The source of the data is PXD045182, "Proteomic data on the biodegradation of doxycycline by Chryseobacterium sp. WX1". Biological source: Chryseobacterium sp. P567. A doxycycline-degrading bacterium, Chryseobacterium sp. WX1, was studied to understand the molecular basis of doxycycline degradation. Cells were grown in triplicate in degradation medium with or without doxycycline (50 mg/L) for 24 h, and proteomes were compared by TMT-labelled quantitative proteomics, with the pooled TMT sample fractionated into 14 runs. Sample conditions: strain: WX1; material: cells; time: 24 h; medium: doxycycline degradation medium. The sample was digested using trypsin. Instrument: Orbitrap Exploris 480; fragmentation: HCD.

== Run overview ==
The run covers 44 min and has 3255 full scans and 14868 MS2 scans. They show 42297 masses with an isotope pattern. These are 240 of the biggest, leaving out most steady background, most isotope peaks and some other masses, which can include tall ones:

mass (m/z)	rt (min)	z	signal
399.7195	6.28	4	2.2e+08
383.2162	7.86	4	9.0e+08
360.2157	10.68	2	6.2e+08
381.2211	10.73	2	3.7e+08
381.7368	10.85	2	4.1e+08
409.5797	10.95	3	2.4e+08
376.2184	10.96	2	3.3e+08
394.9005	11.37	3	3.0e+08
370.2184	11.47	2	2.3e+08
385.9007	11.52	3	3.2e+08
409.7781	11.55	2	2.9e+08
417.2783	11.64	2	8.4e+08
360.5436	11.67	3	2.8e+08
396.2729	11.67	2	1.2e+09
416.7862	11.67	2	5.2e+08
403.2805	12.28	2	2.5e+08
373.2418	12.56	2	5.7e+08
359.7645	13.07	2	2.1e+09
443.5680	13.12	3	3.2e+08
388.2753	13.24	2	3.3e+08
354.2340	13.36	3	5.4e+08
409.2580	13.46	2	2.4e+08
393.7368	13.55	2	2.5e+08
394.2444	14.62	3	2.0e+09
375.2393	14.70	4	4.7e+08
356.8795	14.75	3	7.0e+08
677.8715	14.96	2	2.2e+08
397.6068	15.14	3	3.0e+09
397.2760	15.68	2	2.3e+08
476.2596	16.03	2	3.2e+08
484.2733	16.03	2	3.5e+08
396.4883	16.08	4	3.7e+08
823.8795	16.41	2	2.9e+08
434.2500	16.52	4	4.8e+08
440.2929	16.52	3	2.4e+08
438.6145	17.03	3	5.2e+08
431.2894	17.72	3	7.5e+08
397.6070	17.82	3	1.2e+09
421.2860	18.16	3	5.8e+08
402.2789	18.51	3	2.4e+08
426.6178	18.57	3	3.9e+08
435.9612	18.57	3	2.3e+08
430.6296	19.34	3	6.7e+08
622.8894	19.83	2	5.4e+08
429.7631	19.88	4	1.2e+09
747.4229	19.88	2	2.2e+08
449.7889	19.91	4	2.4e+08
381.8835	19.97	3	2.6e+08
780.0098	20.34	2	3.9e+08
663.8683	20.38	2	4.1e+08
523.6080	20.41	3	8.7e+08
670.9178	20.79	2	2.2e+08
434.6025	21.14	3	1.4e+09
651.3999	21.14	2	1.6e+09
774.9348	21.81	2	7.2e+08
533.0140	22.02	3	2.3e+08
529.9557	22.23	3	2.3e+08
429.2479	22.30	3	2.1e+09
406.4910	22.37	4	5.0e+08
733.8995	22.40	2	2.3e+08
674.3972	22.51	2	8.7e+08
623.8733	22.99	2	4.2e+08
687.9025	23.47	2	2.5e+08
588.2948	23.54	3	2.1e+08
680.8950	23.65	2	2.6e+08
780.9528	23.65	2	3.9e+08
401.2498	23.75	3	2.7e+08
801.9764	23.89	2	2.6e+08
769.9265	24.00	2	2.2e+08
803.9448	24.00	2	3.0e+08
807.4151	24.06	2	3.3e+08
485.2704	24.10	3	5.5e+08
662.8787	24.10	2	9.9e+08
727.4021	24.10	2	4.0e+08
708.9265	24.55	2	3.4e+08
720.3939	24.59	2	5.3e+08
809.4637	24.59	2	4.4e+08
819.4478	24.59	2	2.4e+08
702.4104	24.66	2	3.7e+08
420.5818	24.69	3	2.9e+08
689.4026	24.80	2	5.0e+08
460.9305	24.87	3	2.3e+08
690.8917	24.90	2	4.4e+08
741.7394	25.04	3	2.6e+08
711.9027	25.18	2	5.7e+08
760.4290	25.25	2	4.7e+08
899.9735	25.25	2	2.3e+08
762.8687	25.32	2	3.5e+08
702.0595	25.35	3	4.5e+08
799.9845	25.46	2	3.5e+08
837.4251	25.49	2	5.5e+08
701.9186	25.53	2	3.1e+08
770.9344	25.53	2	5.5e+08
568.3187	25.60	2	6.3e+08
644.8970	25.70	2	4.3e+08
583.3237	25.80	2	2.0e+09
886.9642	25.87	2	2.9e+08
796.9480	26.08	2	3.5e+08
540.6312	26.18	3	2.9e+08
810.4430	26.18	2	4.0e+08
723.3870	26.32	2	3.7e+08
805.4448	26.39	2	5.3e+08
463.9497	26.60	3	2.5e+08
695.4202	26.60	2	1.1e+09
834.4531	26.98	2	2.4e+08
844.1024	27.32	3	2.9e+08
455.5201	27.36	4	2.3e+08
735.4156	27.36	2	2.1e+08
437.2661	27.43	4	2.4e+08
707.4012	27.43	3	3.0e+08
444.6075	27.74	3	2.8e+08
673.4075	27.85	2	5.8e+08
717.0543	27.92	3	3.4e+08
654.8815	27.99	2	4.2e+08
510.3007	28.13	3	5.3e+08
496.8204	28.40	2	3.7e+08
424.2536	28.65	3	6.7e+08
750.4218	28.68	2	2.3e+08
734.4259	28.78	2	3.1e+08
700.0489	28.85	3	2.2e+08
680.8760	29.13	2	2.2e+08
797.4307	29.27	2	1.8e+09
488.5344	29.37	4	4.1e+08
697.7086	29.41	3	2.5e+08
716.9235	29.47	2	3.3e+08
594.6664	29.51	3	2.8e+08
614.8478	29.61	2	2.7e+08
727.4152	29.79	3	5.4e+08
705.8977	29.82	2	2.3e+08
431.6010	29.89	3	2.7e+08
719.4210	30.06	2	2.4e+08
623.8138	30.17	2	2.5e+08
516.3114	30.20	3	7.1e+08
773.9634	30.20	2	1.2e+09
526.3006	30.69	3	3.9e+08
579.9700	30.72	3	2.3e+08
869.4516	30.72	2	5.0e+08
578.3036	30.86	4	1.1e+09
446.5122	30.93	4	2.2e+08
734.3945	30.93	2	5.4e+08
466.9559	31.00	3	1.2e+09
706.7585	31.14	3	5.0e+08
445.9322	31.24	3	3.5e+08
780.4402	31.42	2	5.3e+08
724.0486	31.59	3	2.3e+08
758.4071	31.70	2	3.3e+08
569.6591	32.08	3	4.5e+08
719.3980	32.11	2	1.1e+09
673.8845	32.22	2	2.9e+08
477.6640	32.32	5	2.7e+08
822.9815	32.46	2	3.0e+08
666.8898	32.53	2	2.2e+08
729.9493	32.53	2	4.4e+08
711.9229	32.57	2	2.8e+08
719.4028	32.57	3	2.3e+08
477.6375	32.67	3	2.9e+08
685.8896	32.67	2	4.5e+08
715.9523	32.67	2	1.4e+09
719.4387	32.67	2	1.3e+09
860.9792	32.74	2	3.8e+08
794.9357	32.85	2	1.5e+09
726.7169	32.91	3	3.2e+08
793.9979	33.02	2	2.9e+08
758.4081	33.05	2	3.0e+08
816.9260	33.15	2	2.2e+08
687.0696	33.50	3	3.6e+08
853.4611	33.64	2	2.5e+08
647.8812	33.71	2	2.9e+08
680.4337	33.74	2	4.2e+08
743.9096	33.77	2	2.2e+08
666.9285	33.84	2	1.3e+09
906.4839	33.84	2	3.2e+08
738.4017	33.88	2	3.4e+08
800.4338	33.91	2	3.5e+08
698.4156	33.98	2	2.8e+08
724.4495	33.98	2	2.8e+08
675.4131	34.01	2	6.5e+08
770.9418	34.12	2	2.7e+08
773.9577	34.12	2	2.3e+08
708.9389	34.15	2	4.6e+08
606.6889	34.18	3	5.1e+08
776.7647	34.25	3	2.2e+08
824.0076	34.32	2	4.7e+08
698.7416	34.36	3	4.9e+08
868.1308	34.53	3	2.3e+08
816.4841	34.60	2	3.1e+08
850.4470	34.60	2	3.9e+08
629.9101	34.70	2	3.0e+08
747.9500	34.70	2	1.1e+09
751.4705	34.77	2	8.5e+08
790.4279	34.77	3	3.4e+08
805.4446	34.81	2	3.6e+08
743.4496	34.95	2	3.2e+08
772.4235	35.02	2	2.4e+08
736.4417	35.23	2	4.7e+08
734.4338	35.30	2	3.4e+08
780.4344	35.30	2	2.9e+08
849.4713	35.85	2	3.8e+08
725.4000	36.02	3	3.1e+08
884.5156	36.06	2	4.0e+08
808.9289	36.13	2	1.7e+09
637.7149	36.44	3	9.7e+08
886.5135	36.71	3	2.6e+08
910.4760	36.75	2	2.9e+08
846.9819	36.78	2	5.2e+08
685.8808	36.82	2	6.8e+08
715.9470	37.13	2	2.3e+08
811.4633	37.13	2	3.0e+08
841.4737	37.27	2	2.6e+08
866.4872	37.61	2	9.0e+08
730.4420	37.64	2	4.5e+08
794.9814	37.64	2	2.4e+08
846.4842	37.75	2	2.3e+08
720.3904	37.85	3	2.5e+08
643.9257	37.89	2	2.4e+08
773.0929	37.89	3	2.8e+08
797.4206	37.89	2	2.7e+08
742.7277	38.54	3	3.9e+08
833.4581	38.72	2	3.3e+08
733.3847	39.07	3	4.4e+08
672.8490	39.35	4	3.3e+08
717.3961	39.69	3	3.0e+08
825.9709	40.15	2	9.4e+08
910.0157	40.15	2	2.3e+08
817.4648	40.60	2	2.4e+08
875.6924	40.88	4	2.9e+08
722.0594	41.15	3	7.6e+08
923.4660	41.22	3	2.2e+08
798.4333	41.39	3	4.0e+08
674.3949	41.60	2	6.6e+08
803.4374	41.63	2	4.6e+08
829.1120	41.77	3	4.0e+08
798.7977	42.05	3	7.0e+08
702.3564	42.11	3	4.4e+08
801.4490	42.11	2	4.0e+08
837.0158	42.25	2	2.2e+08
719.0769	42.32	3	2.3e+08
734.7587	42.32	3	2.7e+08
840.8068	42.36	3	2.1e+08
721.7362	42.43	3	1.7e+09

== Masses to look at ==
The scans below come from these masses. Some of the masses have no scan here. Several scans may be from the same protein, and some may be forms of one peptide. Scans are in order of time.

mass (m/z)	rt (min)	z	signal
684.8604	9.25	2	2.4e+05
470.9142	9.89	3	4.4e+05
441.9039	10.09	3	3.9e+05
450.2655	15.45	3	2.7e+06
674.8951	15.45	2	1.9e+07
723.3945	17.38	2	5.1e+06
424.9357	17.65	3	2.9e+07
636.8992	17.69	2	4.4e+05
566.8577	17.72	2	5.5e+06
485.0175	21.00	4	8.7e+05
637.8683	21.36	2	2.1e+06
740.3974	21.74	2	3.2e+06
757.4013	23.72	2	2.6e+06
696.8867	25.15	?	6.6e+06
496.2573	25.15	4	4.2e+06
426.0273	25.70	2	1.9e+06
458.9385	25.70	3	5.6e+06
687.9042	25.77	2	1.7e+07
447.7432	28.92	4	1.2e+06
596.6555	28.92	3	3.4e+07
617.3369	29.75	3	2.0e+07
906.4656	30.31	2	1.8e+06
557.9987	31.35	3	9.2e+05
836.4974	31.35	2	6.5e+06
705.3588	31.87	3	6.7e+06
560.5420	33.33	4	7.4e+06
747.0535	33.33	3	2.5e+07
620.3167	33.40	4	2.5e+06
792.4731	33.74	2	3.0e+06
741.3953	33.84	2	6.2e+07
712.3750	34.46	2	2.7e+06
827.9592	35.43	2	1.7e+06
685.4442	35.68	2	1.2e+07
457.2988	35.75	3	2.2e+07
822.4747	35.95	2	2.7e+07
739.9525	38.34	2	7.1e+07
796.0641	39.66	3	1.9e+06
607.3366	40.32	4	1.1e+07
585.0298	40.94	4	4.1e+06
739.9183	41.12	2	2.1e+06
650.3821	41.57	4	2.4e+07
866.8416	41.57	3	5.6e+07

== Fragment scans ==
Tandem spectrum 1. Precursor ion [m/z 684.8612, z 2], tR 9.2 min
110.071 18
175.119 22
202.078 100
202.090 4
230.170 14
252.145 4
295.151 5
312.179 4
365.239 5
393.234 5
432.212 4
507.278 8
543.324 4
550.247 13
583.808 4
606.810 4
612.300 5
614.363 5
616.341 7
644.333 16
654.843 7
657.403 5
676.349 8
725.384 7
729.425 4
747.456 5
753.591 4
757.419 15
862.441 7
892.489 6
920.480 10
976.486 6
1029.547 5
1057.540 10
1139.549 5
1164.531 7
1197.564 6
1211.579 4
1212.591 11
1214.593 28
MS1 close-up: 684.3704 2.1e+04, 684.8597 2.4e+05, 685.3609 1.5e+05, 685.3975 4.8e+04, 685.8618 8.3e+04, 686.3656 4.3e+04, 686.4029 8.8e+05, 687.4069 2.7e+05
Ion assignments: y1 175.119 | y2 312.179 | y4 612.300 | y5 725.384 | y6 862.441 | y7 976.486 | b1 393.234 | b2 507.278 | b3 644.333 | b4 757.419 | b5 920.480 | b6 1057.540 | y2-NH3 295.151 | y3-NH3 432.212 | a1 365.239 | a3 616.341 | a4 729.425 | a5 892.489 | a6 1029.547 | parent-NH3(2+) 676.349 | imm H 110.071 | whole tag 230.170
Candidates, best first:
* (tmt)-YNHLYHHR (near certain)
Protein: Damage-inducible protein DinB (EU348_10915, A0A411DMR8, Chryseobacterium indologenes)

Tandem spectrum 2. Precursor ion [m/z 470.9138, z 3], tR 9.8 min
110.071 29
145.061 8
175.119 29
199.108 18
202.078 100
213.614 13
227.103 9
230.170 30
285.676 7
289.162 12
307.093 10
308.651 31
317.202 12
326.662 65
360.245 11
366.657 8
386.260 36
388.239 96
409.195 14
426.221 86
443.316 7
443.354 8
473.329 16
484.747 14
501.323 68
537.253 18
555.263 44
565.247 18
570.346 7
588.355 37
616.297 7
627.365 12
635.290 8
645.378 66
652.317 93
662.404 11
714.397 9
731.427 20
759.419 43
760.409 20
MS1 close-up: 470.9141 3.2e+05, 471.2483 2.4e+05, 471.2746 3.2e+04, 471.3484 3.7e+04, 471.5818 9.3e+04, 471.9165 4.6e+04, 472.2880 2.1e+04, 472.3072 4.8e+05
Ion assignments: y1 175.119 | y2 289.162 | y3 426.221 | y3(2+) 213.614 | y4 555.263 | y5 652.317 | y5(2+) 326.662 | b1 317.202 | b2 388.239 | b3 501.323 | b4 588.355 | b5 645.378 | b6 759.419 | y3-NH3 409.195 | y4-H2O 537.253 | y5-NH3 635.290 | b4-H2O 570.346 | b5-H2O 627.365 | a2 360.245 | a3 473.329 | a6 731.427 | internal SG 145.061 | internal PE-CO 199.108 | internal PE 227.103 | imm H 110.071 | whole tag 230.170
Candidates, best first:
* (tmt)-SAISGNPEHNR (near certain)
Protein: Uncharacterized protein (EG352_22610, A0A1Z3VY30, Chryseobacterium indologenes)

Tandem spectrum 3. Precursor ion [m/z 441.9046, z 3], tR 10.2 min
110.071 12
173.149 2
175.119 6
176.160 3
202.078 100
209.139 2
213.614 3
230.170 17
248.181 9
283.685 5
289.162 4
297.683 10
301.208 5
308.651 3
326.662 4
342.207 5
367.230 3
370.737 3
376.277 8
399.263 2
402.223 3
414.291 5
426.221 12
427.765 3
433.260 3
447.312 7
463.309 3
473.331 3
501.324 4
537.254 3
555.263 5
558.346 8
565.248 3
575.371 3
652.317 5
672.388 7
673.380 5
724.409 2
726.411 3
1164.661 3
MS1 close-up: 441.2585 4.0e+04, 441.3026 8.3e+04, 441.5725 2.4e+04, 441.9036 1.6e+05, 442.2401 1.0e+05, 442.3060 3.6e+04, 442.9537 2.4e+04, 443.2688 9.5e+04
Relative to scan 2, the neutral mass is about 87.03 Da lighter. Shared peaks include that scan's y1, y2, y3, y3(2+), y4, y5 and y5(2+). Moved by the same mass: scan 2's b2 to 301.208 (b1 here), b3 to 414.291 (b2 here), b4 to 501.324 (b3 here), b5 to 558.346 (b4 here), b6 to 672.388 (b5 here).
Ion assignments: y1 175.119 | y2 289.162 | y3 426.221 | y3(2+) 213.614 | y4 555.263 | y5 652.317 | y5(2+) 326.662 | b1 301.208 | b2 414.291 | b3 501.324 | b4 558.346 | b5 672.388 | y4-H2O 537.254 | a3 473.331 | imm H 110.071 | whole tag 230.170
Candidates, best first:
* (tmt)-AISGNPEHNR (near certain)
Protein: Uncharacterized protein (EG352_22610, A0A1Z3VY30, Chryseobacterium indologenes)

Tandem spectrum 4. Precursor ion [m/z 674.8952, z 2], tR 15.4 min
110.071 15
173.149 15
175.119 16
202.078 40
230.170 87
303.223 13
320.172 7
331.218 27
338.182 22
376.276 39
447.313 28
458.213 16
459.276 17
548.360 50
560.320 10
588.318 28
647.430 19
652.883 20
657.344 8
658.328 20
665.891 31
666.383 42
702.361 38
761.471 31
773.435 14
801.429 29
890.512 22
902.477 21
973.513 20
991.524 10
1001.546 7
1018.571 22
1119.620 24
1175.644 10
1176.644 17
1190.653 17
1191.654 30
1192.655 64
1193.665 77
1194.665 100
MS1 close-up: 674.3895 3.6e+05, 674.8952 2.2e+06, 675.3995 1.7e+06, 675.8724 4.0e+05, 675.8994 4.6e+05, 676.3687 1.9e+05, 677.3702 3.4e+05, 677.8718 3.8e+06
Ion assignments: y1 376.276 | y2 447.313 | y3 548.360 | y4 647.430 | y5 761.471 | y6 890.512 | y7 1018.571 | b1 331.218 | b2 459.276 | b3 588.318 | b4 702.361 | b5 801.429 | b6 902.477 | b7 973.513 | y7-NH3 1001.546 | a1 303.223 | a3 560.320 | a5 773.435 | parent-H2O(2+) 665.891 | parent-NH3(2+) 666.383 | whole tag 230.170
Candidates, best first:
* (tmt)-TQENVTAK(tmt) (near certain)
Protein: NAD-dependent epimerase/dehydratase family protein (EU348_14745, A0A411DPS9, Chryseobacterium indologenes)

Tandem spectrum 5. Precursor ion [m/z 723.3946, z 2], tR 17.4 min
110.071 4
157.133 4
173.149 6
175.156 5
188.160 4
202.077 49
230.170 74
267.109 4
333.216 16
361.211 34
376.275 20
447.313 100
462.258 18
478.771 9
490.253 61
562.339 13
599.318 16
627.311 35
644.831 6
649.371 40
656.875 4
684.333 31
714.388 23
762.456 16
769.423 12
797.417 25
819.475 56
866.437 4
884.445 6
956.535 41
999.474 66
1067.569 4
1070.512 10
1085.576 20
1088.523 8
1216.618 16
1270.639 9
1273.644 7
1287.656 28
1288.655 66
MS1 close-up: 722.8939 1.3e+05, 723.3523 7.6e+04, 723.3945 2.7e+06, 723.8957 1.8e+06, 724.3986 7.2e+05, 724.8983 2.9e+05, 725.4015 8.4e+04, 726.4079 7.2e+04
Ion assignments: y1 376.275 | y2 447.313 | y3 562.339 | y4 649.371 | y5 762.456 | y6 819.475 | y7 956.535 | y7(2+) 478.771 | y8 1085.576 | b1 361.211 | b2 490.253 | b3 627.311 | b4 684.333 | b5 797.417 | b6 884.445 | b7 999.474 | b8 1070.512 | y8-H2O 1067.569 | b6-H2O 866.437 | a1 333.216 | a2 462.258 | a3 599.318 | a5 769.423 | parent-H2O(2+) 714.388 | internal EH 267.109 | imm H 110.071 | whole tag 230.170
Candidates, best first:
* (tmt)-MEHGISDAK(tmt) (near certain)
Protein: Efflux RND transporter permease subunit (EU348_22145, A0A411DTR5, Chryseobacterium indologenes)

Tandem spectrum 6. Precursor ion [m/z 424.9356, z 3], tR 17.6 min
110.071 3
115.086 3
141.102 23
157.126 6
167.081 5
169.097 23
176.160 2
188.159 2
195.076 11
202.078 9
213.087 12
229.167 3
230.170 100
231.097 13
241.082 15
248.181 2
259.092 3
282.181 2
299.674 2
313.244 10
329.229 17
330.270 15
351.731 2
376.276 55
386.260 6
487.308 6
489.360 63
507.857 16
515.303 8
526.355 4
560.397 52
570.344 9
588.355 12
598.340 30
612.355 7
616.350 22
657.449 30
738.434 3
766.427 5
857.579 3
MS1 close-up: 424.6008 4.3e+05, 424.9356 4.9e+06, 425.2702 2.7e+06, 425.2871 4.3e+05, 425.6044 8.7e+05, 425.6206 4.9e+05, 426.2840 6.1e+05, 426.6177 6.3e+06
Ion assignments: y1 376.276 | y2 489.360 | y3 560.397 | y4 657.449 | y4(2+) 329.229 | y5(2+) 507.857 | b2 259.092 | b3 616.350 | b2-H2O 241.082 | b3-H2O 598.340 | b3-H2O(2+) 299.674 | b5-H2O 766.427 | a2 231.097 | a3 588.355 | internal PA-CO 141.102 | internal PA 169.097 | internal PAL 282.181 | internal EK(tmt) 487.308 | internal K(tmt)PA 526.355 | whole tag 230.170
Candidates, best first:
* EEK(tmt)PALK(tmt) (near certain)
Protein: Large ribosomal subunit protein uL10 (rplJ, A0A411DI83, Chryseobacterium indologenes)

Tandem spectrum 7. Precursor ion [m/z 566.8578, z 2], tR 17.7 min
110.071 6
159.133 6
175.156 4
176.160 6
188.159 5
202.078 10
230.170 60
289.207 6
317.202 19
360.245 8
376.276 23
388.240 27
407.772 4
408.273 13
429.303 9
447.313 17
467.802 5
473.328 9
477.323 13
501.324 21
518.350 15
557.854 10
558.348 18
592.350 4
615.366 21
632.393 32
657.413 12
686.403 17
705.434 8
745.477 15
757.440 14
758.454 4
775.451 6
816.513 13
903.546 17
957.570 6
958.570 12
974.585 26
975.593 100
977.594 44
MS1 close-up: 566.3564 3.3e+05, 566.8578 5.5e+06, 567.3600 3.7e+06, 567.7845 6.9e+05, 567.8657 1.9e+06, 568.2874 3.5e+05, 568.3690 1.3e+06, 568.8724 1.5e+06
Ion assignments: y1 376.276 | y2 447.313 | y3 518.350 | y4 632.393 | y5 745.477 | y6 816.513 | b1 317.202 | b2 388.240 | b3 501.324 | b4 615.366 | b5 686.403 | b6 757.440 | y2-H2O 429.303 | a1 289.207 | a2 360.245 | a3 473.328 | parent-H2O(2+) 557.854 | parent-NH3(2+) 558.348 | whole tag 230.170
Candidates, best first:
* (tmt)-SAINAAK(tmt) (near certain)
Protein: Efflux RND transporter permease subunit (EU348_22145, A0A411DTR5, Chryseobacterium indologenes)

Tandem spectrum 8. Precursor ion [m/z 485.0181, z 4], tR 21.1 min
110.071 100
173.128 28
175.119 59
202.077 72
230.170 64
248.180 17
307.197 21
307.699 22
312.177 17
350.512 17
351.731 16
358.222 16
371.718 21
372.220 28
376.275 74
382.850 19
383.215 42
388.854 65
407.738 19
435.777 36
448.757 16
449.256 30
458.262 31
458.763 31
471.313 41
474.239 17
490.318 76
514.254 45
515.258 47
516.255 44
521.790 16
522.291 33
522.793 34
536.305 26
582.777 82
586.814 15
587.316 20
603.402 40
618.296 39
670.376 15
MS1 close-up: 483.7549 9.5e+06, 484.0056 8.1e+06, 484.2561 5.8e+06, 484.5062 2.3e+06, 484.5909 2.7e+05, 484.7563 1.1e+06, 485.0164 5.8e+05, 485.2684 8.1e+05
Ion assignments: y1 376.275 | y2 490.318 | y3 603.402 | b2 474.239 | b7(3+) 350.512 | b8(2+) 582.777 | b8(3+) 388.854 | b9(2+) 618.296 | b7-H2O(2+) 516.255 | imm H 110.071 | whole tag 230.170
Candidates, best first:
* (tmt)-EN(deam)HTSLHDAVLNK(tmt) (likely)
* (tmt)-EN(deam)HTSIHDAVLNK(tmt) (long shot)
Protein: 3'-phosphate/5'-hydroxy nucleic acid ligase (EU348_16235, A0A411DQJ7, Chryseobacterium indologenes)

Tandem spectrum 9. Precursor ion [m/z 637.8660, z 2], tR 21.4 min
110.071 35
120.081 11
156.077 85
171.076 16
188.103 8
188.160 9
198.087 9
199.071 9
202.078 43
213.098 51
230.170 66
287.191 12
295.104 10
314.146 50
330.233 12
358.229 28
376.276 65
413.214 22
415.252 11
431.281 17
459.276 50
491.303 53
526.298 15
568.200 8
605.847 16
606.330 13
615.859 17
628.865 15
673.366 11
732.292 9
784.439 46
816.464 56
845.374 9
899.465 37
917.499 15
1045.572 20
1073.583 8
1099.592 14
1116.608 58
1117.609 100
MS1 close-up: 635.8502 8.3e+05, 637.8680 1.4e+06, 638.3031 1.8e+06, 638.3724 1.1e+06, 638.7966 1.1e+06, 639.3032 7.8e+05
Ion assignments: y1 376.276 | y2 491.303 | y3 606.330 | y5 816.464 | b1 287.191 | b2 358.229 | b3 459.276 | b6 784.439 | b7 899.465 | a2 330.233 | a3 431.281 | parent-H2O(2+) 628.865 | whole tag 230.170
Candidates, best first:
* (tmt)-GATPLDDK(tmt) (very likely)
Protein: 3'-phosphate/5'-hydroxy nucleic acid ligase (EU348_16235, A0A411DQJ7, Chryseobacterium indologenes)

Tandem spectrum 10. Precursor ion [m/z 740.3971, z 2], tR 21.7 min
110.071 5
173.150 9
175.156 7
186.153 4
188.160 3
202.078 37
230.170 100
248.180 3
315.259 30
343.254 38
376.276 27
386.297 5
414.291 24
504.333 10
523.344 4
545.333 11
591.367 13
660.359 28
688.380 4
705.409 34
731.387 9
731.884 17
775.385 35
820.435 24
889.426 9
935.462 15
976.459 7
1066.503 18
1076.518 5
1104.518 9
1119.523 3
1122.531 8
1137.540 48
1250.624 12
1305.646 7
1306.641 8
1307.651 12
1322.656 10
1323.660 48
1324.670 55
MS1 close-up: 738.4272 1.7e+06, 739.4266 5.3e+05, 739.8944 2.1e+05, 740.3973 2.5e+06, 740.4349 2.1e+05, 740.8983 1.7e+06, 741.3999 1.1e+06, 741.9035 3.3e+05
Ion assignments: y1 376.276 | y2 504.333 | y3 591.367 | y4 705.409 | y5 820.435 | y6 935.462 | y7 1066.503 | y8 1137.540 | b1 343.254 | b2 414.291 | b3 545.333 | b4 660.359 | b5 775.385 | b6 889.426 | b7 976.459 | b8 1104.518 | y4-NH3 688.380 | y8-H2O 1119.523 | a1 315.259 | a2 386.297 | a8 1076.518 | parent-H2O(2+) 731.387 | parent-NH3(2+) 731.884 | whole tag 230.170
Candidates, best first:
* (tmt)-IAMDDNSQK(tmt) (near certain)
Protein: AraC family transcriptional regulator (EG352_09530, A0AAD1DUM7, Chryseobacterium indologenes)

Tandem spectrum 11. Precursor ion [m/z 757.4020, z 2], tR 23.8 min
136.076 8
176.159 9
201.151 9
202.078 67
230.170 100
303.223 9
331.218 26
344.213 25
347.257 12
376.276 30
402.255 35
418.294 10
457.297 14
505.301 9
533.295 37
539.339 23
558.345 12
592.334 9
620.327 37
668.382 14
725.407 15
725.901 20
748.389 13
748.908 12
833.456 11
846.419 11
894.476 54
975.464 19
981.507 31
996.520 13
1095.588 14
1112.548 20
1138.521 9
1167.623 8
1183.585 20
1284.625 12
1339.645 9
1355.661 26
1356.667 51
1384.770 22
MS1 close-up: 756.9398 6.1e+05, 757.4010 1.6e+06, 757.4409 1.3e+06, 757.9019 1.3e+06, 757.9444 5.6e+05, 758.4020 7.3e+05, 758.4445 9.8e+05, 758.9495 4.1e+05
Ion assignments: y1 376.276 | y2 539.339 | y3 668.382 | y5 894.476 | y6 981.507 | y7 1112.548 | y8 1183.585 | b1 331.218 | b2 402.255 | b3 533.295 | b4 620.327 | b6 846.419 | b7 975.464 | b8 1138.521 | a1 303.223 | a3 505.301 | a4 592.334 | parent-H2O(2+) 748.389 | imm Y 136.076 | whole tag 230.170
Candidates, best first:
* (tmt)-TAMSPEEYK(tmt) (near certain)
Protein: Cell surface protein SprA (sprA, A0A411DU86, Chryseobacterium indologenes)

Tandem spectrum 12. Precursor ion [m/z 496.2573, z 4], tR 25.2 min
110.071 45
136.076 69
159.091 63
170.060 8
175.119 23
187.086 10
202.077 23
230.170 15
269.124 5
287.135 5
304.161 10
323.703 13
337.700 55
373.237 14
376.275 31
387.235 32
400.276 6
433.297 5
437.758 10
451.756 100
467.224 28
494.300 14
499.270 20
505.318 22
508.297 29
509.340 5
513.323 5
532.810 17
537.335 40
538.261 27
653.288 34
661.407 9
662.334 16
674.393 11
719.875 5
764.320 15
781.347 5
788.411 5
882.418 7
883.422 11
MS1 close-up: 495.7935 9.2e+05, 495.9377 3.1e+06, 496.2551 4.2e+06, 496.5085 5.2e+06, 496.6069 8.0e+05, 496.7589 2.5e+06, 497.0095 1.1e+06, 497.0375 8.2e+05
Ion assignments: y1 175.119 | y2 304.161 | y3 467.224 | y4 538.261 | y5 653.288 | y6 781.347 | b2 400.276 | b3 537.335 | b4 674.393 | b4(2+) 337.700 | b5(2+) 387.235 | b6(2+) 451.756 | b7(2+) 508.297 | y2-NH3 287.135 | y6-NH3 764.320 | a3 509.340 | imm H 110.071 | imm Y 136.076 | imm W 159.091 | whole tag 230.170
Candidates, best first:
* (tmt)-GIHHVEIWQDAYER (near certain)
Protein: Ring-cleaving dioxygenase (EU348_06765, A0A411DKV8, Chryseobacterium indologenes)

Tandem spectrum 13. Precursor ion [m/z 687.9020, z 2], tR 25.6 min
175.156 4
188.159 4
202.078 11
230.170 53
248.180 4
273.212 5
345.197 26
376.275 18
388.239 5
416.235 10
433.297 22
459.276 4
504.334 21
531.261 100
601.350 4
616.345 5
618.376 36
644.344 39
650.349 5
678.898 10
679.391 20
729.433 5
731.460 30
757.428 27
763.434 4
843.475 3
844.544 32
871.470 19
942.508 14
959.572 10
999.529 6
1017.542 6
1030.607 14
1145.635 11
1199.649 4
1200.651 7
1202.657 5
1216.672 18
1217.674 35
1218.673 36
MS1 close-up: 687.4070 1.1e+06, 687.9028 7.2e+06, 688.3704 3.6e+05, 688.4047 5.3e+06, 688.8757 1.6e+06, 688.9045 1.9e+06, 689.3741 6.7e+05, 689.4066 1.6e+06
Ion assignments: y1 376.275 | y2 433.297 | y3 504.334 | y4 618.376 | y5 731.460 | y8 1030.607 | b1 345.197 | b4 644.344 | b5 757.428 | b6 871.470 | b7 942.508 | b8 999.529 | y4-NH3 601.350 | a4 616.345 | a5 729.433 | a6 843.475 | parent-H2O(2+) 678.898 | parent-NH3(2+) 679.391 | whole tag 230.170
Candidates, best first:
* (tmt)-DLEGLNAGK(tmt) (near certain)
Protein: Large ribosomal subunit protein uL10 (rplJ, A0A411DI83, Chryseobacterium indologenes)

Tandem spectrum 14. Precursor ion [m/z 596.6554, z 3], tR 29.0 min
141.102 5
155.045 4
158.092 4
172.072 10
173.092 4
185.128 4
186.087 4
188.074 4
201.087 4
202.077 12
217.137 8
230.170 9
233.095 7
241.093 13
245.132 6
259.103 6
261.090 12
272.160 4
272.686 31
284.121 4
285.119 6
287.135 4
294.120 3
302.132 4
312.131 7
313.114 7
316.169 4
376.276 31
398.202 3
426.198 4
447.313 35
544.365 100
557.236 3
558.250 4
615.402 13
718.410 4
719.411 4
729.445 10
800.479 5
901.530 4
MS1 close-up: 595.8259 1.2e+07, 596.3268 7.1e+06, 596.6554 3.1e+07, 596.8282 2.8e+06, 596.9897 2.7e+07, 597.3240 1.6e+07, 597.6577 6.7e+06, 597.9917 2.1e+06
Ion assignments: y1 376.276 | y2 447.313 | y3 544.365 | y3(2+) 272.686 | y4 615.402 | y5 729.445 | y6 800.479 | y7 901.530 | b2 172.072 | b3 259.103 | b2-NH3 155.045 | b3-H2O 241.093 | b4-H2O 312.131 | b4-NH3 313.114 | b5-NH3 426.198 | b6-NH3 557.236 | internal AN-CO 158.092 | internal TA 173.092 | internal AL 185.128 | internal AN 186.087 | internal AE 201.087 | internal LM-CO 217.137 | internal LM 245.132 | internal SAL 272.160 | internal TAN 287.135 | internal AET 302.132 | internal ALM 316.169 | whole tag 230.170
Candidates, best first:
* GNSALMIAETANAPAK(tmt) (near certain)
Protein: Large ribosomal subunit protein uL10 (rplJ, A0A411DI83, Chryseobacterium indologenes)

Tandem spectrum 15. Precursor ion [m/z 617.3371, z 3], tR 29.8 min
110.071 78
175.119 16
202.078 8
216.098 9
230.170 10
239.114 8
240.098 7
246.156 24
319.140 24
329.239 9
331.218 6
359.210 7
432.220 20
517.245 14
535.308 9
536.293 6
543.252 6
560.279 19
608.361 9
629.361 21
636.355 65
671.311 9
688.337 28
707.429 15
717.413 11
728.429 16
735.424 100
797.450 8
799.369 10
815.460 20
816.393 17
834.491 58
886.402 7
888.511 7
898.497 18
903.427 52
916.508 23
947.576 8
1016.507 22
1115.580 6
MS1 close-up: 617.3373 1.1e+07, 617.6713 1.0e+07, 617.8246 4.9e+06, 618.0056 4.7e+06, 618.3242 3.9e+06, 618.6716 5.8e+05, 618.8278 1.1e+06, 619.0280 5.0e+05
Ion assignments: y1 175.119 | y2 246.156 | y4 432.220 | y5 560.279 | y6 688.337 | y7 816.393 | y8 903.427 | y9 1016.507 | y10 1115.580 | b1 331.218 | b3 535.308 | b4 636.355 | b5 735.424 | b6 834.491 | b7 947.576 | y5-NH3 543.252 | y6-NH3 671.311 | y7-NH3 799.369 | y8-NH3 886.402 | b5-H2O 717.413 | a4 608.361 | a5 707.429 | internal SQ 216.098 | whole tag 230.170
Candidates, best first:
* (tmt)-TFGTVVLSQQQGEAR (near certain)
Protein: Cell surface protein SprA (sprA, A0A411DU86, Chryseobacterium indologenes)

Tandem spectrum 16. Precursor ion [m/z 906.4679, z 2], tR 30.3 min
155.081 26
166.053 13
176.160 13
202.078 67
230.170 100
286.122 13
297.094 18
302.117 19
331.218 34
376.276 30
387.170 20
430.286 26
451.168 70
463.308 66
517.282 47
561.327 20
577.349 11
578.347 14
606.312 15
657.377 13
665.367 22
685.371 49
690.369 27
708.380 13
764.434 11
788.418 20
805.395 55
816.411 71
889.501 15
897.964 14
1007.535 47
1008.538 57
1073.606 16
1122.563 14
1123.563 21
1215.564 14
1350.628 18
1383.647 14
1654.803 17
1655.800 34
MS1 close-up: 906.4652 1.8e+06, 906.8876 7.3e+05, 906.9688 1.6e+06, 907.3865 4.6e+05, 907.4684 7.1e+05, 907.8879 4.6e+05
Ion assignments: y1 376.276 | y2 463.308 | y4 665.367 | y5 764.434 | y7 1007.535 | y8 1122.563 | b1 331.218 | b2 430.286 | b3 561.327 | b4 690.369 | b5 805.395 | whole tag 230.170 | y7+i 1008.538
Candidates, best first:
* (tmt)-TVMEN(deam)GWVSDSK(tmt) (near certain)
Protein: a variant or close relative of Cell surface protein SprA (sprA, A0A411DU86, Chryseobacterium indologenes)

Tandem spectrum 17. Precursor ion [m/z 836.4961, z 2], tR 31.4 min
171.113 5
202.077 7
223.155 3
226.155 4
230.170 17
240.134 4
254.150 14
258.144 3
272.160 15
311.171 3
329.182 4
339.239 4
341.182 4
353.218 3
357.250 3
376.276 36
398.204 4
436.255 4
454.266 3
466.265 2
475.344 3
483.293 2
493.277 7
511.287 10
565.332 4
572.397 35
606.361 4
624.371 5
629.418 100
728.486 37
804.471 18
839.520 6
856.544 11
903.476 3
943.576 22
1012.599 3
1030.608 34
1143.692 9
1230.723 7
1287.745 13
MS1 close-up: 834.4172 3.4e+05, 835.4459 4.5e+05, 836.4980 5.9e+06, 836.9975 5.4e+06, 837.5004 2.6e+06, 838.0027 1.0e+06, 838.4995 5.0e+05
Ion assignments: y1 376.276 | y2 475.344 | y3 572.397 | y4 629.418 | y5 728.486 | y6 856.544 | y7 943.576 | y8 1030.608 | y9 1143.692 | y10 1230.723 | y11 1287.745 | b2 171.113 | b3 272.160 | y6-NH3 839.520 | y8-H2O 1012.599 | b3-H2O 254.150 | b6-H2O 511.287 | b7-H2O 624.371 | internal LGS-H2O 240.134 | internal LGS 258.144 | internal GTLG 329.182 | internal VGPV 353.218 | whole tag 230.170
Candidates, best first:
* LGTLGSLSSQVGPVK(tmt) (near certain)
Protein: MCE family protein (EU348_13330, A0A411DP20, Chryseobacterium indologenes)

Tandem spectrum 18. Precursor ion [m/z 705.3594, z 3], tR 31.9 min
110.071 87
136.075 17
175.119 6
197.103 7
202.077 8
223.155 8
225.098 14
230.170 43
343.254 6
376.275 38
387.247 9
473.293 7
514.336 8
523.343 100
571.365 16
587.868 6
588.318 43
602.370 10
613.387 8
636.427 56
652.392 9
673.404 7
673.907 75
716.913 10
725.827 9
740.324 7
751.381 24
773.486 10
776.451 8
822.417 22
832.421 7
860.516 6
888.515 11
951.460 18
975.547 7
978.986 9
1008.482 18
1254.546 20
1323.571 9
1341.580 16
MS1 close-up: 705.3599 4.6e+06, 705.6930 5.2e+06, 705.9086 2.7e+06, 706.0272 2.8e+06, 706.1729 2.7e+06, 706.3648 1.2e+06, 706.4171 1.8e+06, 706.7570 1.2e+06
Ion assignments: y1 376.275 | y2 523.343 | y3 636.427 | y4 773.486 | y4(2+) 387.247 | y5 860.516 | y6 975.547 | b3 473.293 | b4 588.318 | b5 751.381 | b6 822.417 | b7 951.460 | b8 1008.482 | b10 1254.546 | b11 1341.580 | b11-H2O 1323.571 | internal SH-CO 197.103 | internal SH 225.098 | imm H 110.071 | imm Y 136.075 | whole tag 230.170
Candidates, best first:
* (tmt)-SGVDYAEGMDSHIFK(tmt) (near certain)
Protein: Alpha-amylase (EU348_01395, A0A411DHQ8, Chryseobacterium indologenes)

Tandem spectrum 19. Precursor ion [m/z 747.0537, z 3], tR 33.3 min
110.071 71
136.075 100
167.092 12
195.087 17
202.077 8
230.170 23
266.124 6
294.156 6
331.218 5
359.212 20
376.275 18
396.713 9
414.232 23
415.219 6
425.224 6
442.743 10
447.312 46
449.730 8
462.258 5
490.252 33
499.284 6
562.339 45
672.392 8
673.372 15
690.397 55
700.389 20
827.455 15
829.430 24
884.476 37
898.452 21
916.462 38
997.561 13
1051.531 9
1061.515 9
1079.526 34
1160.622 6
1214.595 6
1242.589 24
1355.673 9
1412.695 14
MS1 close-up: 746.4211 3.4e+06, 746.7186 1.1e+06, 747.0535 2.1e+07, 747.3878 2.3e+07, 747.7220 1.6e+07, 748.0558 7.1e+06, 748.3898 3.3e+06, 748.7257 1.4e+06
Ion assignments: y1 376.275 | y2 447.312 | y3 562.339 | y4 690.397 | y5 827.455 | y5(2+) 414.232 | y6 884.476 | y6(2+) 442.743 | y7 997.561 | y7(2+) 499.284 | y8 1160.622 | b1 359.212 | b2 490.252 | b4 700.389 | b5 829.430 | b6 916.462 | b7 1079.526 | b8 1242.589 | b9 1355.673 | b10 1412.695 | y4-H2O 672.392 | y4-NH3 673.372 | b6-H2O 898.452 | b7-H2O 1061.515 | a1 331.218 | a2 462.258 | a7 1051.531 | a8 1214.595 | internal GH-CO 167.092 | internal GH 195.087 | internal HQ 266.124 | imm H 110.071 | imm Y 136.075 | whole tag 230.170
Candidates, best first:
* (tmt)-EMPLESYYIGHQDAK(tmt) (near certain)
Protein: Heme-binding domain-containing protein (QX233_11925, A0AAJ1VK47, Chryseobacterium gambrini)

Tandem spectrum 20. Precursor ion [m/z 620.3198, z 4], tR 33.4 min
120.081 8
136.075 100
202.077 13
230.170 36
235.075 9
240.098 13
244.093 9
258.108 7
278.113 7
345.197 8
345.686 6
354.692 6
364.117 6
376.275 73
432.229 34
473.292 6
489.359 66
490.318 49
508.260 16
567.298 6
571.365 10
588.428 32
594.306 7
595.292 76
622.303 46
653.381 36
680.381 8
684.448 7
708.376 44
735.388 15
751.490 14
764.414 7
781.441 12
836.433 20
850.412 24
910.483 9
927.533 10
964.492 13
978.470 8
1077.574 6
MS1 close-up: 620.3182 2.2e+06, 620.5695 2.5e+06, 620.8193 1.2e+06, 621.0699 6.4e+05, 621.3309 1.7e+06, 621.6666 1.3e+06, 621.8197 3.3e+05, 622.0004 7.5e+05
Ion assignments: y1 376.275 | y2 489.359 | y3 588.428 | y4 751.490 | b1 345.197 | b2 508.260 | b3 622.303 | b4 735.388 | b5 850.412 | b6 978.470 | a3 594.306 | internal DQ 244.093 | internal YN 278.113 | imm Y 136.075 | whole tag 230.170
Candidates, best first:
* (tmt)-DYNLDQTENYNQYVIK(tmt) (near certain)
Protein: Cell surface protein SprA (sprA, A0A411DU86, Chryseobacterium indologenes)

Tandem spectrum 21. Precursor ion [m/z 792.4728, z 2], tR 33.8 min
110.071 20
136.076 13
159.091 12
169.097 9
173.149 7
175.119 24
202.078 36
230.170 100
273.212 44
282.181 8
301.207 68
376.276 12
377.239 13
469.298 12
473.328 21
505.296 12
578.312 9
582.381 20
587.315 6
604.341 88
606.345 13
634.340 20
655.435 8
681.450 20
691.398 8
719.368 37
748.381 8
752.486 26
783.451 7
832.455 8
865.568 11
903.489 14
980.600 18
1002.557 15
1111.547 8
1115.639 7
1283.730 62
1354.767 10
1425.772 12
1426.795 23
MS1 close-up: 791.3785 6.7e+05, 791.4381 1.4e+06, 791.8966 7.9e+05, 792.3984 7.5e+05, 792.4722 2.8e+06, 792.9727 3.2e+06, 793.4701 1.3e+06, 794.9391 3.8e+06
Ion assignments: y1 175.119 | y5 604.341 | y6 719.368 | y7 832.455 | y8 903.489 | y9 1002.557 | y10 1115.639 | y12 1283.730 | b1 301.207 | b3 469.298 | b4 582.381 | b5 681.450 | b6 752.486 | b7 865.568 | b8 980.600 | y5-NH3 587.315 | a1 273.212 | internal PA 169.097 | internal PAL 282.181 | whole tag 230.170
Candidates, best first:
* (tmt)-APALVAIN(deam)NTLTR (near certain)
Protein: T9SS type A sorting domain-containing protein (EU348_02115, A0A411DI31, Chryseobacterium indologenes)

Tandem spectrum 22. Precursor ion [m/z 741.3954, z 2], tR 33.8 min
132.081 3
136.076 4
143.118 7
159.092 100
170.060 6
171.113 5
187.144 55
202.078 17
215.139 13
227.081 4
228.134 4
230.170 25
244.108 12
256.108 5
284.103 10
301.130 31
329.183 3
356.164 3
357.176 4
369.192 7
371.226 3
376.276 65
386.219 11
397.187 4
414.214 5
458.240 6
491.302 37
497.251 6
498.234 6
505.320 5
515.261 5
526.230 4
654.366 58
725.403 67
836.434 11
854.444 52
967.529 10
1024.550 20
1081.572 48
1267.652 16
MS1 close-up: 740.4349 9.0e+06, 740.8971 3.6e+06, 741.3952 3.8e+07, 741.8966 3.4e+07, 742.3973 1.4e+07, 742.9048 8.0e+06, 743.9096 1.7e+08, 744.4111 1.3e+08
Ion assignments: -
Candidates, best first: unknown

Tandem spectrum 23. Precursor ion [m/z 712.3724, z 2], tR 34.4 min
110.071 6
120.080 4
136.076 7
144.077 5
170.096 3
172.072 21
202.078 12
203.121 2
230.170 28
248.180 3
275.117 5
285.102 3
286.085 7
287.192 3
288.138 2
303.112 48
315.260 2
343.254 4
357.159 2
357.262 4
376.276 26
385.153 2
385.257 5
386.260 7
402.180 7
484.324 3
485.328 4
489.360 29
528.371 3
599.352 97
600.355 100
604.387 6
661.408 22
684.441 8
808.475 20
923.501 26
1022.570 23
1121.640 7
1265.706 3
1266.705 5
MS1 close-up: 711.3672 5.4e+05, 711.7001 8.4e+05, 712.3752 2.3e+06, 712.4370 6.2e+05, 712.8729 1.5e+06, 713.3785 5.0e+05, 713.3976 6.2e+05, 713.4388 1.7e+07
Ion assignments: y1 376.276 | y2 489.360 | y3 604.387 | y4 661.408 | y5 808.475 | y6 923.501 | y7 1022.570 | y8 1121.640 | b2 172.072 | b3 303.112 | b4 402.180 | b3-H2O 285.102 | b3-NH3 286.085 | b4-NH3 385.153 | a2 144.077 | a3 275.117 | internal GMV 288.138 | imm F 120.080 | whole tag 230.170
Candidates, best first:
* NGMVVDFGDIK(tmt) (very likely)
Protein: 6-carboxy-5,6,7,8-tetrahydropterin synthase (EG352_10965, A0A5R9PNX5, Chryseobacterium indologenes)

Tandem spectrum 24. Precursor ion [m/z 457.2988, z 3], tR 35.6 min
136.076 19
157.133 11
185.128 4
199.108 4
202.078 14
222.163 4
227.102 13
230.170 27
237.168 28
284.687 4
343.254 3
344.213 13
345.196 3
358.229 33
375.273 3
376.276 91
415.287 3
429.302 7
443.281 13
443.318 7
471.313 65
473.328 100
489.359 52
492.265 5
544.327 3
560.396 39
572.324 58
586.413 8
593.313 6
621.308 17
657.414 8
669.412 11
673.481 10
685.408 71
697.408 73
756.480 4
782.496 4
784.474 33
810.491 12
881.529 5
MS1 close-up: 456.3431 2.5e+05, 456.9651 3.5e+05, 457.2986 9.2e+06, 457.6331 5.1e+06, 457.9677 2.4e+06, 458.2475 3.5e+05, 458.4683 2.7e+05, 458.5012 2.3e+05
Ion assignments: y1 376.276 | y2 473.328 | y2(2+) 237.168 | y3 586.413 | b1 344.213 | b2 443.281 | b3 572.324 | b4 685.408 | b5 784.474 | a2 415.287 | a3 544.327 | a4 657.414 | a5 756.480 | whole tag 230.170
Candidates, best first:
* (tmt)-NVELVLPK(tmt) (near certain)
Protein: Metal-dependent hydrolase (EG352_04085, A0AAD1DTQ0, Chryseobacterium indologenes)

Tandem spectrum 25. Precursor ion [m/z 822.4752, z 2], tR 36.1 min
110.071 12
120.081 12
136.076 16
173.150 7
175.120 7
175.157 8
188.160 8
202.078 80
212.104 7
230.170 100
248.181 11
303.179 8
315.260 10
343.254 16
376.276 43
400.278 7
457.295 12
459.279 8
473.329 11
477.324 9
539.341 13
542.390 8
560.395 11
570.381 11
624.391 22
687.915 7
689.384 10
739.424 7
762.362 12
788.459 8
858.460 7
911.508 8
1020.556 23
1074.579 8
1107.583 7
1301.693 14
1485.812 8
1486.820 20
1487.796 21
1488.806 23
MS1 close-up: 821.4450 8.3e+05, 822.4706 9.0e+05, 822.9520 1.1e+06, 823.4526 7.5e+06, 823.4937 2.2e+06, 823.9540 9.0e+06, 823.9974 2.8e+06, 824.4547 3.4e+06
Ion assignments: y1 376.276 | y2 477.324 | y3 624.391 | y4 739.424 | y6 911.508 | y10 1301.693 | b1 343.254 | b2 400.278 | b3 457.295 | b4 570.381 | b8 1020.556 | a1 315.260 | a4 542.390 | imm F 120.081 | imm Y 136.076 | whole tag 230.170
Candidates, best first:
* (tmt)-IGGIYTADFTK(tmt) (near certain)
Protein: Efflux RND transporter permease subunit (EU348_22145, A0A411DTR5, Chryseobacterium indologenes)

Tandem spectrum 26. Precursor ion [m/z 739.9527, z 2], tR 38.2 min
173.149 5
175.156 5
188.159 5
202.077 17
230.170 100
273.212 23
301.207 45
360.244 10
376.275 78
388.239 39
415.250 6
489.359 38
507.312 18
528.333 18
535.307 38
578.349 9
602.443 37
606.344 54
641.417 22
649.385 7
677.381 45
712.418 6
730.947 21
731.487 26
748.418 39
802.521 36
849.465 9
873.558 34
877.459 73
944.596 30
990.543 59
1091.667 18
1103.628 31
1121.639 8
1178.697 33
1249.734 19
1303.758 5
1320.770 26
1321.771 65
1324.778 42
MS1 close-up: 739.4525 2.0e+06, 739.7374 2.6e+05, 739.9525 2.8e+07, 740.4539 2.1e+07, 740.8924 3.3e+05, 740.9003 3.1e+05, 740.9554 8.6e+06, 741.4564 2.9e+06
Ion assignments: y1 376.275 | y2 489.359 | y3 602.443 | y4 731.487 | y5 802.521 | y6 873.558 | y7 944.596 | y8 1091.667 | y9 1178.697 | b1 301.207 | b2 388.239 | b3 535.307 | b4 606.344 | b5 677.381 | b6 748.418 | b7 877.459 | b8 990.543 | b9 1103.628 | a1 273.212 | a2 360.244 | a3 507.312 | a4 578.349 | a5 649.385 | a7 849.465 | parent-H2O(2+) 730.947 | whole tag 230.170
Candidates, best first:
* (tmt)-ASFAAAELLK(tmt) (near certain)
Protein: Metal-dependent hydrolase (EG352_04085, A0AAD1DTQ0, Chryseobacterium indologenes)

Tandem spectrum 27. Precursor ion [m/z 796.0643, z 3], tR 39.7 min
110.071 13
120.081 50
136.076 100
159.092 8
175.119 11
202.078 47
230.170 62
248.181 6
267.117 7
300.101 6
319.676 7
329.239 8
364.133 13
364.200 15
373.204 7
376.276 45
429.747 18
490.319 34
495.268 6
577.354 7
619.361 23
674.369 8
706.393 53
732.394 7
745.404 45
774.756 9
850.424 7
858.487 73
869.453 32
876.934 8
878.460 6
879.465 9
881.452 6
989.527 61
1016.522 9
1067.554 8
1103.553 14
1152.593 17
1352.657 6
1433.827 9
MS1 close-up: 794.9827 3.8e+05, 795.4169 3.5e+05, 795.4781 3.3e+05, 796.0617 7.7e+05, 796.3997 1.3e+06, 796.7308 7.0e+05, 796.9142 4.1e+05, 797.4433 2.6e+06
Ion assignments: y1 376.276 | y2 490.319 | y3 619.361 | y4 706.393 | y5 869.453 | y6 1016.522 | y7 1103.553 | b4 674.369 | b5 745.404 | b6 858.487 | b7 989.527 | b8 1152.593 | b10-H2O 1352.657 | imm F 120.081 | imm Y 136.076 | whole tag 230.170
Candidates, best first:
* (tmt)-QQTSALMYMSFYSENK(tmt) (near certain)
Protein: Efflux RND transporter permease subunit (EU348_22145, A0A411DTR5, Chryseobacterium indologenes)

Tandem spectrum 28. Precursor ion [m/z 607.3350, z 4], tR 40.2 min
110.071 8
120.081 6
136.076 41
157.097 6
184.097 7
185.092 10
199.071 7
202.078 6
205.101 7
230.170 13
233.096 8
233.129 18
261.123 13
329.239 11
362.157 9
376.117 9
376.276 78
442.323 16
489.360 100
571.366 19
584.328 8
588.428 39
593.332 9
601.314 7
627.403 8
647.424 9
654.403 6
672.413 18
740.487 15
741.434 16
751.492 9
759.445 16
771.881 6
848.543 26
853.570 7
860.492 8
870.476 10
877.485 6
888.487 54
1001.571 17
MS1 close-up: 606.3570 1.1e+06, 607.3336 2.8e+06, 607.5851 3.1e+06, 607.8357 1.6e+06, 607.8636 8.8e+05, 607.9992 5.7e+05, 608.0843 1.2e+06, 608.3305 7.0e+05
Ion assignments: y1 376.276 | y2 489.360 | y3 588.428 | y4 751.492 | y5 848.543 | b1 329.239 | b2 442.323 | b3 571.366 | b4 672.413 | b5 759.445 | b6 888.487 | b7 1001.571 | b4-H2O 654.403 | b5-H2O 741.434 | b6-H2O 870.476 | a6 860.492 | internal TM-CO 205.101 | internal TM 233.096 | internal PY-CO 233.129 | internal PY 261.123 | internal MED 376.117 | imm Y 136.076 | whole tag 230.170
Candidates, best first:
* (tmt)-VIETSELTTMEDPYVIK(tmt) (near certain)
Protein: alanine dehydrogenase (EU348_16090, A0A411DQH6, Chryseobacterium indologenes)

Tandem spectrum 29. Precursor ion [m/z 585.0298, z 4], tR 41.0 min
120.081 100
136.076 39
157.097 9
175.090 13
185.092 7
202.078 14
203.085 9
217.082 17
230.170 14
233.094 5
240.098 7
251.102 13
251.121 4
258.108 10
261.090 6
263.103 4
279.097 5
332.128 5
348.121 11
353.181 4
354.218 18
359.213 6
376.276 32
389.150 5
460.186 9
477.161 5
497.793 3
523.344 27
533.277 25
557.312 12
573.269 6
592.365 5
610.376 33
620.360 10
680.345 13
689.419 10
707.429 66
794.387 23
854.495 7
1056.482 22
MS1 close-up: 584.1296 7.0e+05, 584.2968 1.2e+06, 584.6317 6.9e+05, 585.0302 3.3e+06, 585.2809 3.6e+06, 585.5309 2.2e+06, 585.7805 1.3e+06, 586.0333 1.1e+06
Ion assignments: y1 376.276 | y2 523.344 | y3 610.376 | y4 707.429 | y4(2+) 354.218 | y5 854.495 | b2 203.085 | b3 332.128 | b4 460.186 | b5 573.269 | y3-H2O 592.365 | y4-H2O 689.419 | a2 175.090 | internal GV 157.097 | internal PS 185.092 | internal SE 217.082 | internal ME-CO 233.094 | internal EQ-H2O 240.098 | internal YS 251.102 | internal EQ 258.108 | internal ME 261.090 | internal DY 279.097 | internal SEM 348.121 | internal MEQ 389.150 | imm F 120.081 | imm Y 136.076 | whole tag 230.170
Candidates, best first:
* AMEQIEGVDYSEMFPSFK(tmt) (near certain)
Protein: Large ribosomal subunit protein uL10 (rplJ, A0A411DI83, Chryseobacterium indologenes)

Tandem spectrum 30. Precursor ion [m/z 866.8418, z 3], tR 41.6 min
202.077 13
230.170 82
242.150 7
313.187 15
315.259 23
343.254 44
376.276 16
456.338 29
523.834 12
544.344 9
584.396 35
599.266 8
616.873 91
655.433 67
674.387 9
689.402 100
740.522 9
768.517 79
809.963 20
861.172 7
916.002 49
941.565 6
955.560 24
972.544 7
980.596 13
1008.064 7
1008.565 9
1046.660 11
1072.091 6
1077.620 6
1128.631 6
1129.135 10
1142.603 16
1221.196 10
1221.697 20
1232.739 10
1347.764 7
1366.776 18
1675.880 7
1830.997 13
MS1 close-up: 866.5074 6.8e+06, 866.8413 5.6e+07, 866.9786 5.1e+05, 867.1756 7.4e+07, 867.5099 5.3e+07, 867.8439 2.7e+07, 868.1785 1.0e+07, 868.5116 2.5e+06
Ion assignments: y1 376.276 | y4 689.402 | y5 1046.660 | y5(2+) 523.834 | y6 1232.739 | y6(2+) 616.873 | y7 1347.764 | y7(2+) 674.387 | y10(2+) 809.963 | y12 1830.997 | y12(2+) 916.002 | y13(2+) 972.544 | y14(2+) 1008.064 | y15(2+) 1072.091 | y16(2+) 1128.631 | b1 343.254 | b2 456.338 | b3 584.396 | b4 655.433 | b5 768.517 | b7 980.596 | b11 1366.776 | b13(2+) 955.560 | a1 315.259 | a5 740.522 | parent-NH3(3+) 861.172 | internal LQ 242.150 | internal LQA 313.187 | internal WK(tmt) 544.344 | internal PDSALD 599.266 | whole tag 230.170 | y14(2+)+i 1008.565 | y16(2+)+i 1129.135
Candidates, best first:
* (tmt)-ILQAIPDSALDWK(tmt)PSEK(tmt) (near certain)
Protein: Damage-inducible protein DinB (EU348_10915, A0A411DMR8, Chryseobacterium indologenes)

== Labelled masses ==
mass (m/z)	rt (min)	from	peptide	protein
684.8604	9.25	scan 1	(tmt)-YNHLYHHR	Damage-inducible protein DinB (A0A411DMR8)
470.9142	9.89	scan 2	(tmt)-SAISGNPEHNR	Uncharacterized protein (A0A1Z3VY30)
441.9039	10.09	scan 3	(tmt)-AISGNPEHNR	Uncharacterized protein (A0A1Z3VY30)
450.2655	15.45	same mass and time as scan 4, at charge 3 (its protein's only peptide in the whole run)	(tmt)-TQENVTAK(tmt)	NAD-dependent epimerase/dehydratase family protein (A0A411DPS9) (rests on one peptide)
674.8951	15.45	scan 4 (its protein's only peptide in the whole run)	(tmt)-TQENVTAK(tmt)	NAD-dependent epimerase/dehydratase family protein (A0A411DPS9) (rests on one peptide)
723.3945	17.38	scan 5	(tmt)-MEHGISDAK(tmt)	Efflux RND transporter permease subunit (A0A411DTR5)
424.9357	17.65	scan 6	EEK(tmt)PALK(tmt)	rplJ
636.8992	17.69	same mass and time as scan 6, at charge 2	EEK(tmt)PALK(tmt)	rplJ
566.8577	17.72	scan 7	(tmt)-SAINAAK(tmt)	Efflux RND transporter permease subunit (A0A411DTR5)
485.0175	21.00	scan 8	(tmt)-EN(deam)HTSLHDAVLNK(tmt) (I or L uncertain)	3'-phosphate/5'-hydroxy nucleic acid ligase (A0A411DQJ7)
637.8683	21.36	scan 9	(tmt)-GATPLDDK(tmt)	3'-phosphate/5'-hydroxy nucleic acid ligase (A0A411DQJ7)
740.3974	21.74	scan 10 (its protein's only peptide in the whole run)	(tmt)-IAMDDNSQK(tmt)	AraC family transcriptional regulator (A0AAD1DUM7) (rests on one peptide)
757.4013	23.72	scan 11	(tmt)-TAMSPEEYK(tmt)	sprA
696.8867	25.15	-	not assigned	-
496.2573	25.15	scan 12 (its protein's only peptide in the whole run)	(tmt)-GIHHVEIWQDAYER	Ring-cleaving dioxygenase (A0A411DKV8) (rests on one peptide)
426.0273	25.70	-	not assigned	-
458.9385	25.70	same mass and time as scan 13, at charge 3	(tmt)-DLEGLNAGK(tmt)	rplJ
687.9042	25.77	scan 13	(tmt)-DLEGLNAGK(tmt)	rplJ
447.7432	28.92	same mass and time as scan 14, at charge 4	GNSALMIAETANAPAK(tmt)	rplJ
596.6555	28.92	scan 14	GNSALMIAETANAPAK(tmt)	rplJ
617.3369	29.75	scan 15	(tmt)-TFGTVVLSQQQGEAR	sprA
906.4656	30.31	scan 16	(tmt)-TVMEN(deam)GWVSDSK(tmt)	a variant or close relative of sprA
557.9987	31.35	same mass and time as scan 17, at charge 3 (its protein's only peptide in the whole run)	LGTLGSLSSQVGPVK(tmt)	MCE family protein (A0A411DP20) (rests on one peptide)
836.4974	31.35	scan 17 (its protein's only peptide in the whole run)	LGTLGSLSSQVGPVK(tmt)	MCE family protein (A0A411DP20) (rests on one peptide)
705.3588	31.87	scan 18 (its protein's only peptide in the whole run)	(tmt)-SGVDYAEGMDSHIFK(tmt)	Alpha-amylase (A0A411DHQ8) (rests on one peptide)
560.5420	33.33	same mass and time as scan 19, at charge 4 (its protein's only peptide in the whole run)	(tmt)-EMPLESYYIGHQDAK(tmt)	Heme-binding domain-containing protein (A0AAJ1VK47) (rests on one peptide)
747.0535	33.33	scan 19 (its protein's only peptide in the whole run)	(tmt)-EMPLESYYIGHQDAK(tmt)	Heme-binding domain-containing protein (A0AAJ1VK47) (rests on one peptide)
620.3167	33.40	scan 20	(tmt)-DYNLDQTENYNQYVIK(tmt)	sprA
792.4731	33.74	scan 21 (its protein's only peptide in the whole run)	(tmt)-APALVAIN(deam)NTLTR	T9SS type A sorting domain-containing protein (A0A411DI31) (rests on one peptide)
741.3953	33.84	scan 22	not assigned	-
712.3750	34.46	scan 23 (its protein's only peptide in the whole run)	NGMVVDFGDIK(tmt)	6-carboxy-5,6,7,8-tetrahydropterin synthase (A0A5R9PNX5) (rests on one peptide)
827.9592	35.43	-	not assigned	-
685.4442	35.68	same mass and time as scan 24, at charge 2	(tmt)-NVELVLPK(tmt)	Metal-dependent hydrolase (A0AAD1DTQ0)
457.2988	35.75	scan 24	(tmt)-NVELVLPK(tmt)	Metal-dependent hydrolase (A0AAD1DTQ0)
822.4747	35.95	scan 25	(tmt)-IGGIYTADFTK(tmt)	Efflux RND transporter permease subunit (A0A411DTR5)
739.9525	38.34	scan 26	(tmt)-ASFAAAELLK(tmt)	Metal-dependent hydrolase (A0AAD1DTQ0)
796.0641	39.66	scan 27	(tmt)-QQTSALMYMSFYSENK(tmt)	Efflux RND transporter permease subunit (A0A411DTR5)
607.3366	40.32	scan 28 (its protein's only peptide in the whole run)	(tmt)-VIETSELTTMEDPYVIK(tmt)	alanine dehydrogenase (A0A411DQH6) (rests on one peptide)
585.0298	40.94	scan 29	AMEQIEGVDYSEMFPSFK(tmt)	rplJ
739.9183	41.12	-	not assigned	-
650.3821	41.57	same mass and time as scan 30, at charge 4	(tmt)-ILQAIPDSALDWK(tmt)PSEK(tmt)	Damage-inducible protein DinB (A0A411DMR8)
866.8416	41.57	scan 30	(tmt)-ILQAIPDSALDWK(tmt)PSEK(tmt)	Damage-inducible protein DinB (A0A411DMR8)

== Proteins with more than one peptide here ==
- Scans 1 and 30: 2 peptides of Damage-inducible protein DinB (EU348_10915, A0A411DMR8, Chryseobacterium indologenes). These scans cover residues 20-36 and 132-139 of its 165 residues.
- Scans 2 and 3: 2 peptides of Uncharacterized protein (EG352_22610, A0A1Z3VY30, Chryseobacterium indologenes). These scans cover residues 65-75 of its 100 residues.
- Scans 5, 7, 25 and 27: 4 peptides of Efflux RND transporter permease subunit (EU348_22145, A0A411DTR5, Chryseobacterium indologenes). These scans cover residues 132-147, 418-426, 754-764 and 963-969 of its 1048 residues.
- Scans 6, 13, 14 and 29: 4 peptides of Large ribosomal subunit protein uL10 (rplJ, A0A411DI83, Chryseobacterium indologenes). These scans cover residues 27-35, 61-94 and 103-109 of its 195 residues.
- Scans 8 and 9: 2 peptides of 3'-phosphate/5'-hydroxy nucleic acid ligase (EU348_16235, A0A411DQJ7, Chryseobacterium indologenes). These scans cover residues 280-292 and 320-327 of its 460 residues.
- Scans 11, 15, 16 and 20: 4 peptides of Cell surface protein SprA (sprA, A0A411DU86, Chryseobacterium indologenes) or of its close relatives.
- Scans 24 and 26: 2 peptides of Metal-dependent hydrolase (EG352_04085, A0AAD1DTQ0, Chryseobacterium indologenes). These scans cover residues 175-184 and 214-221 of its 228 residues.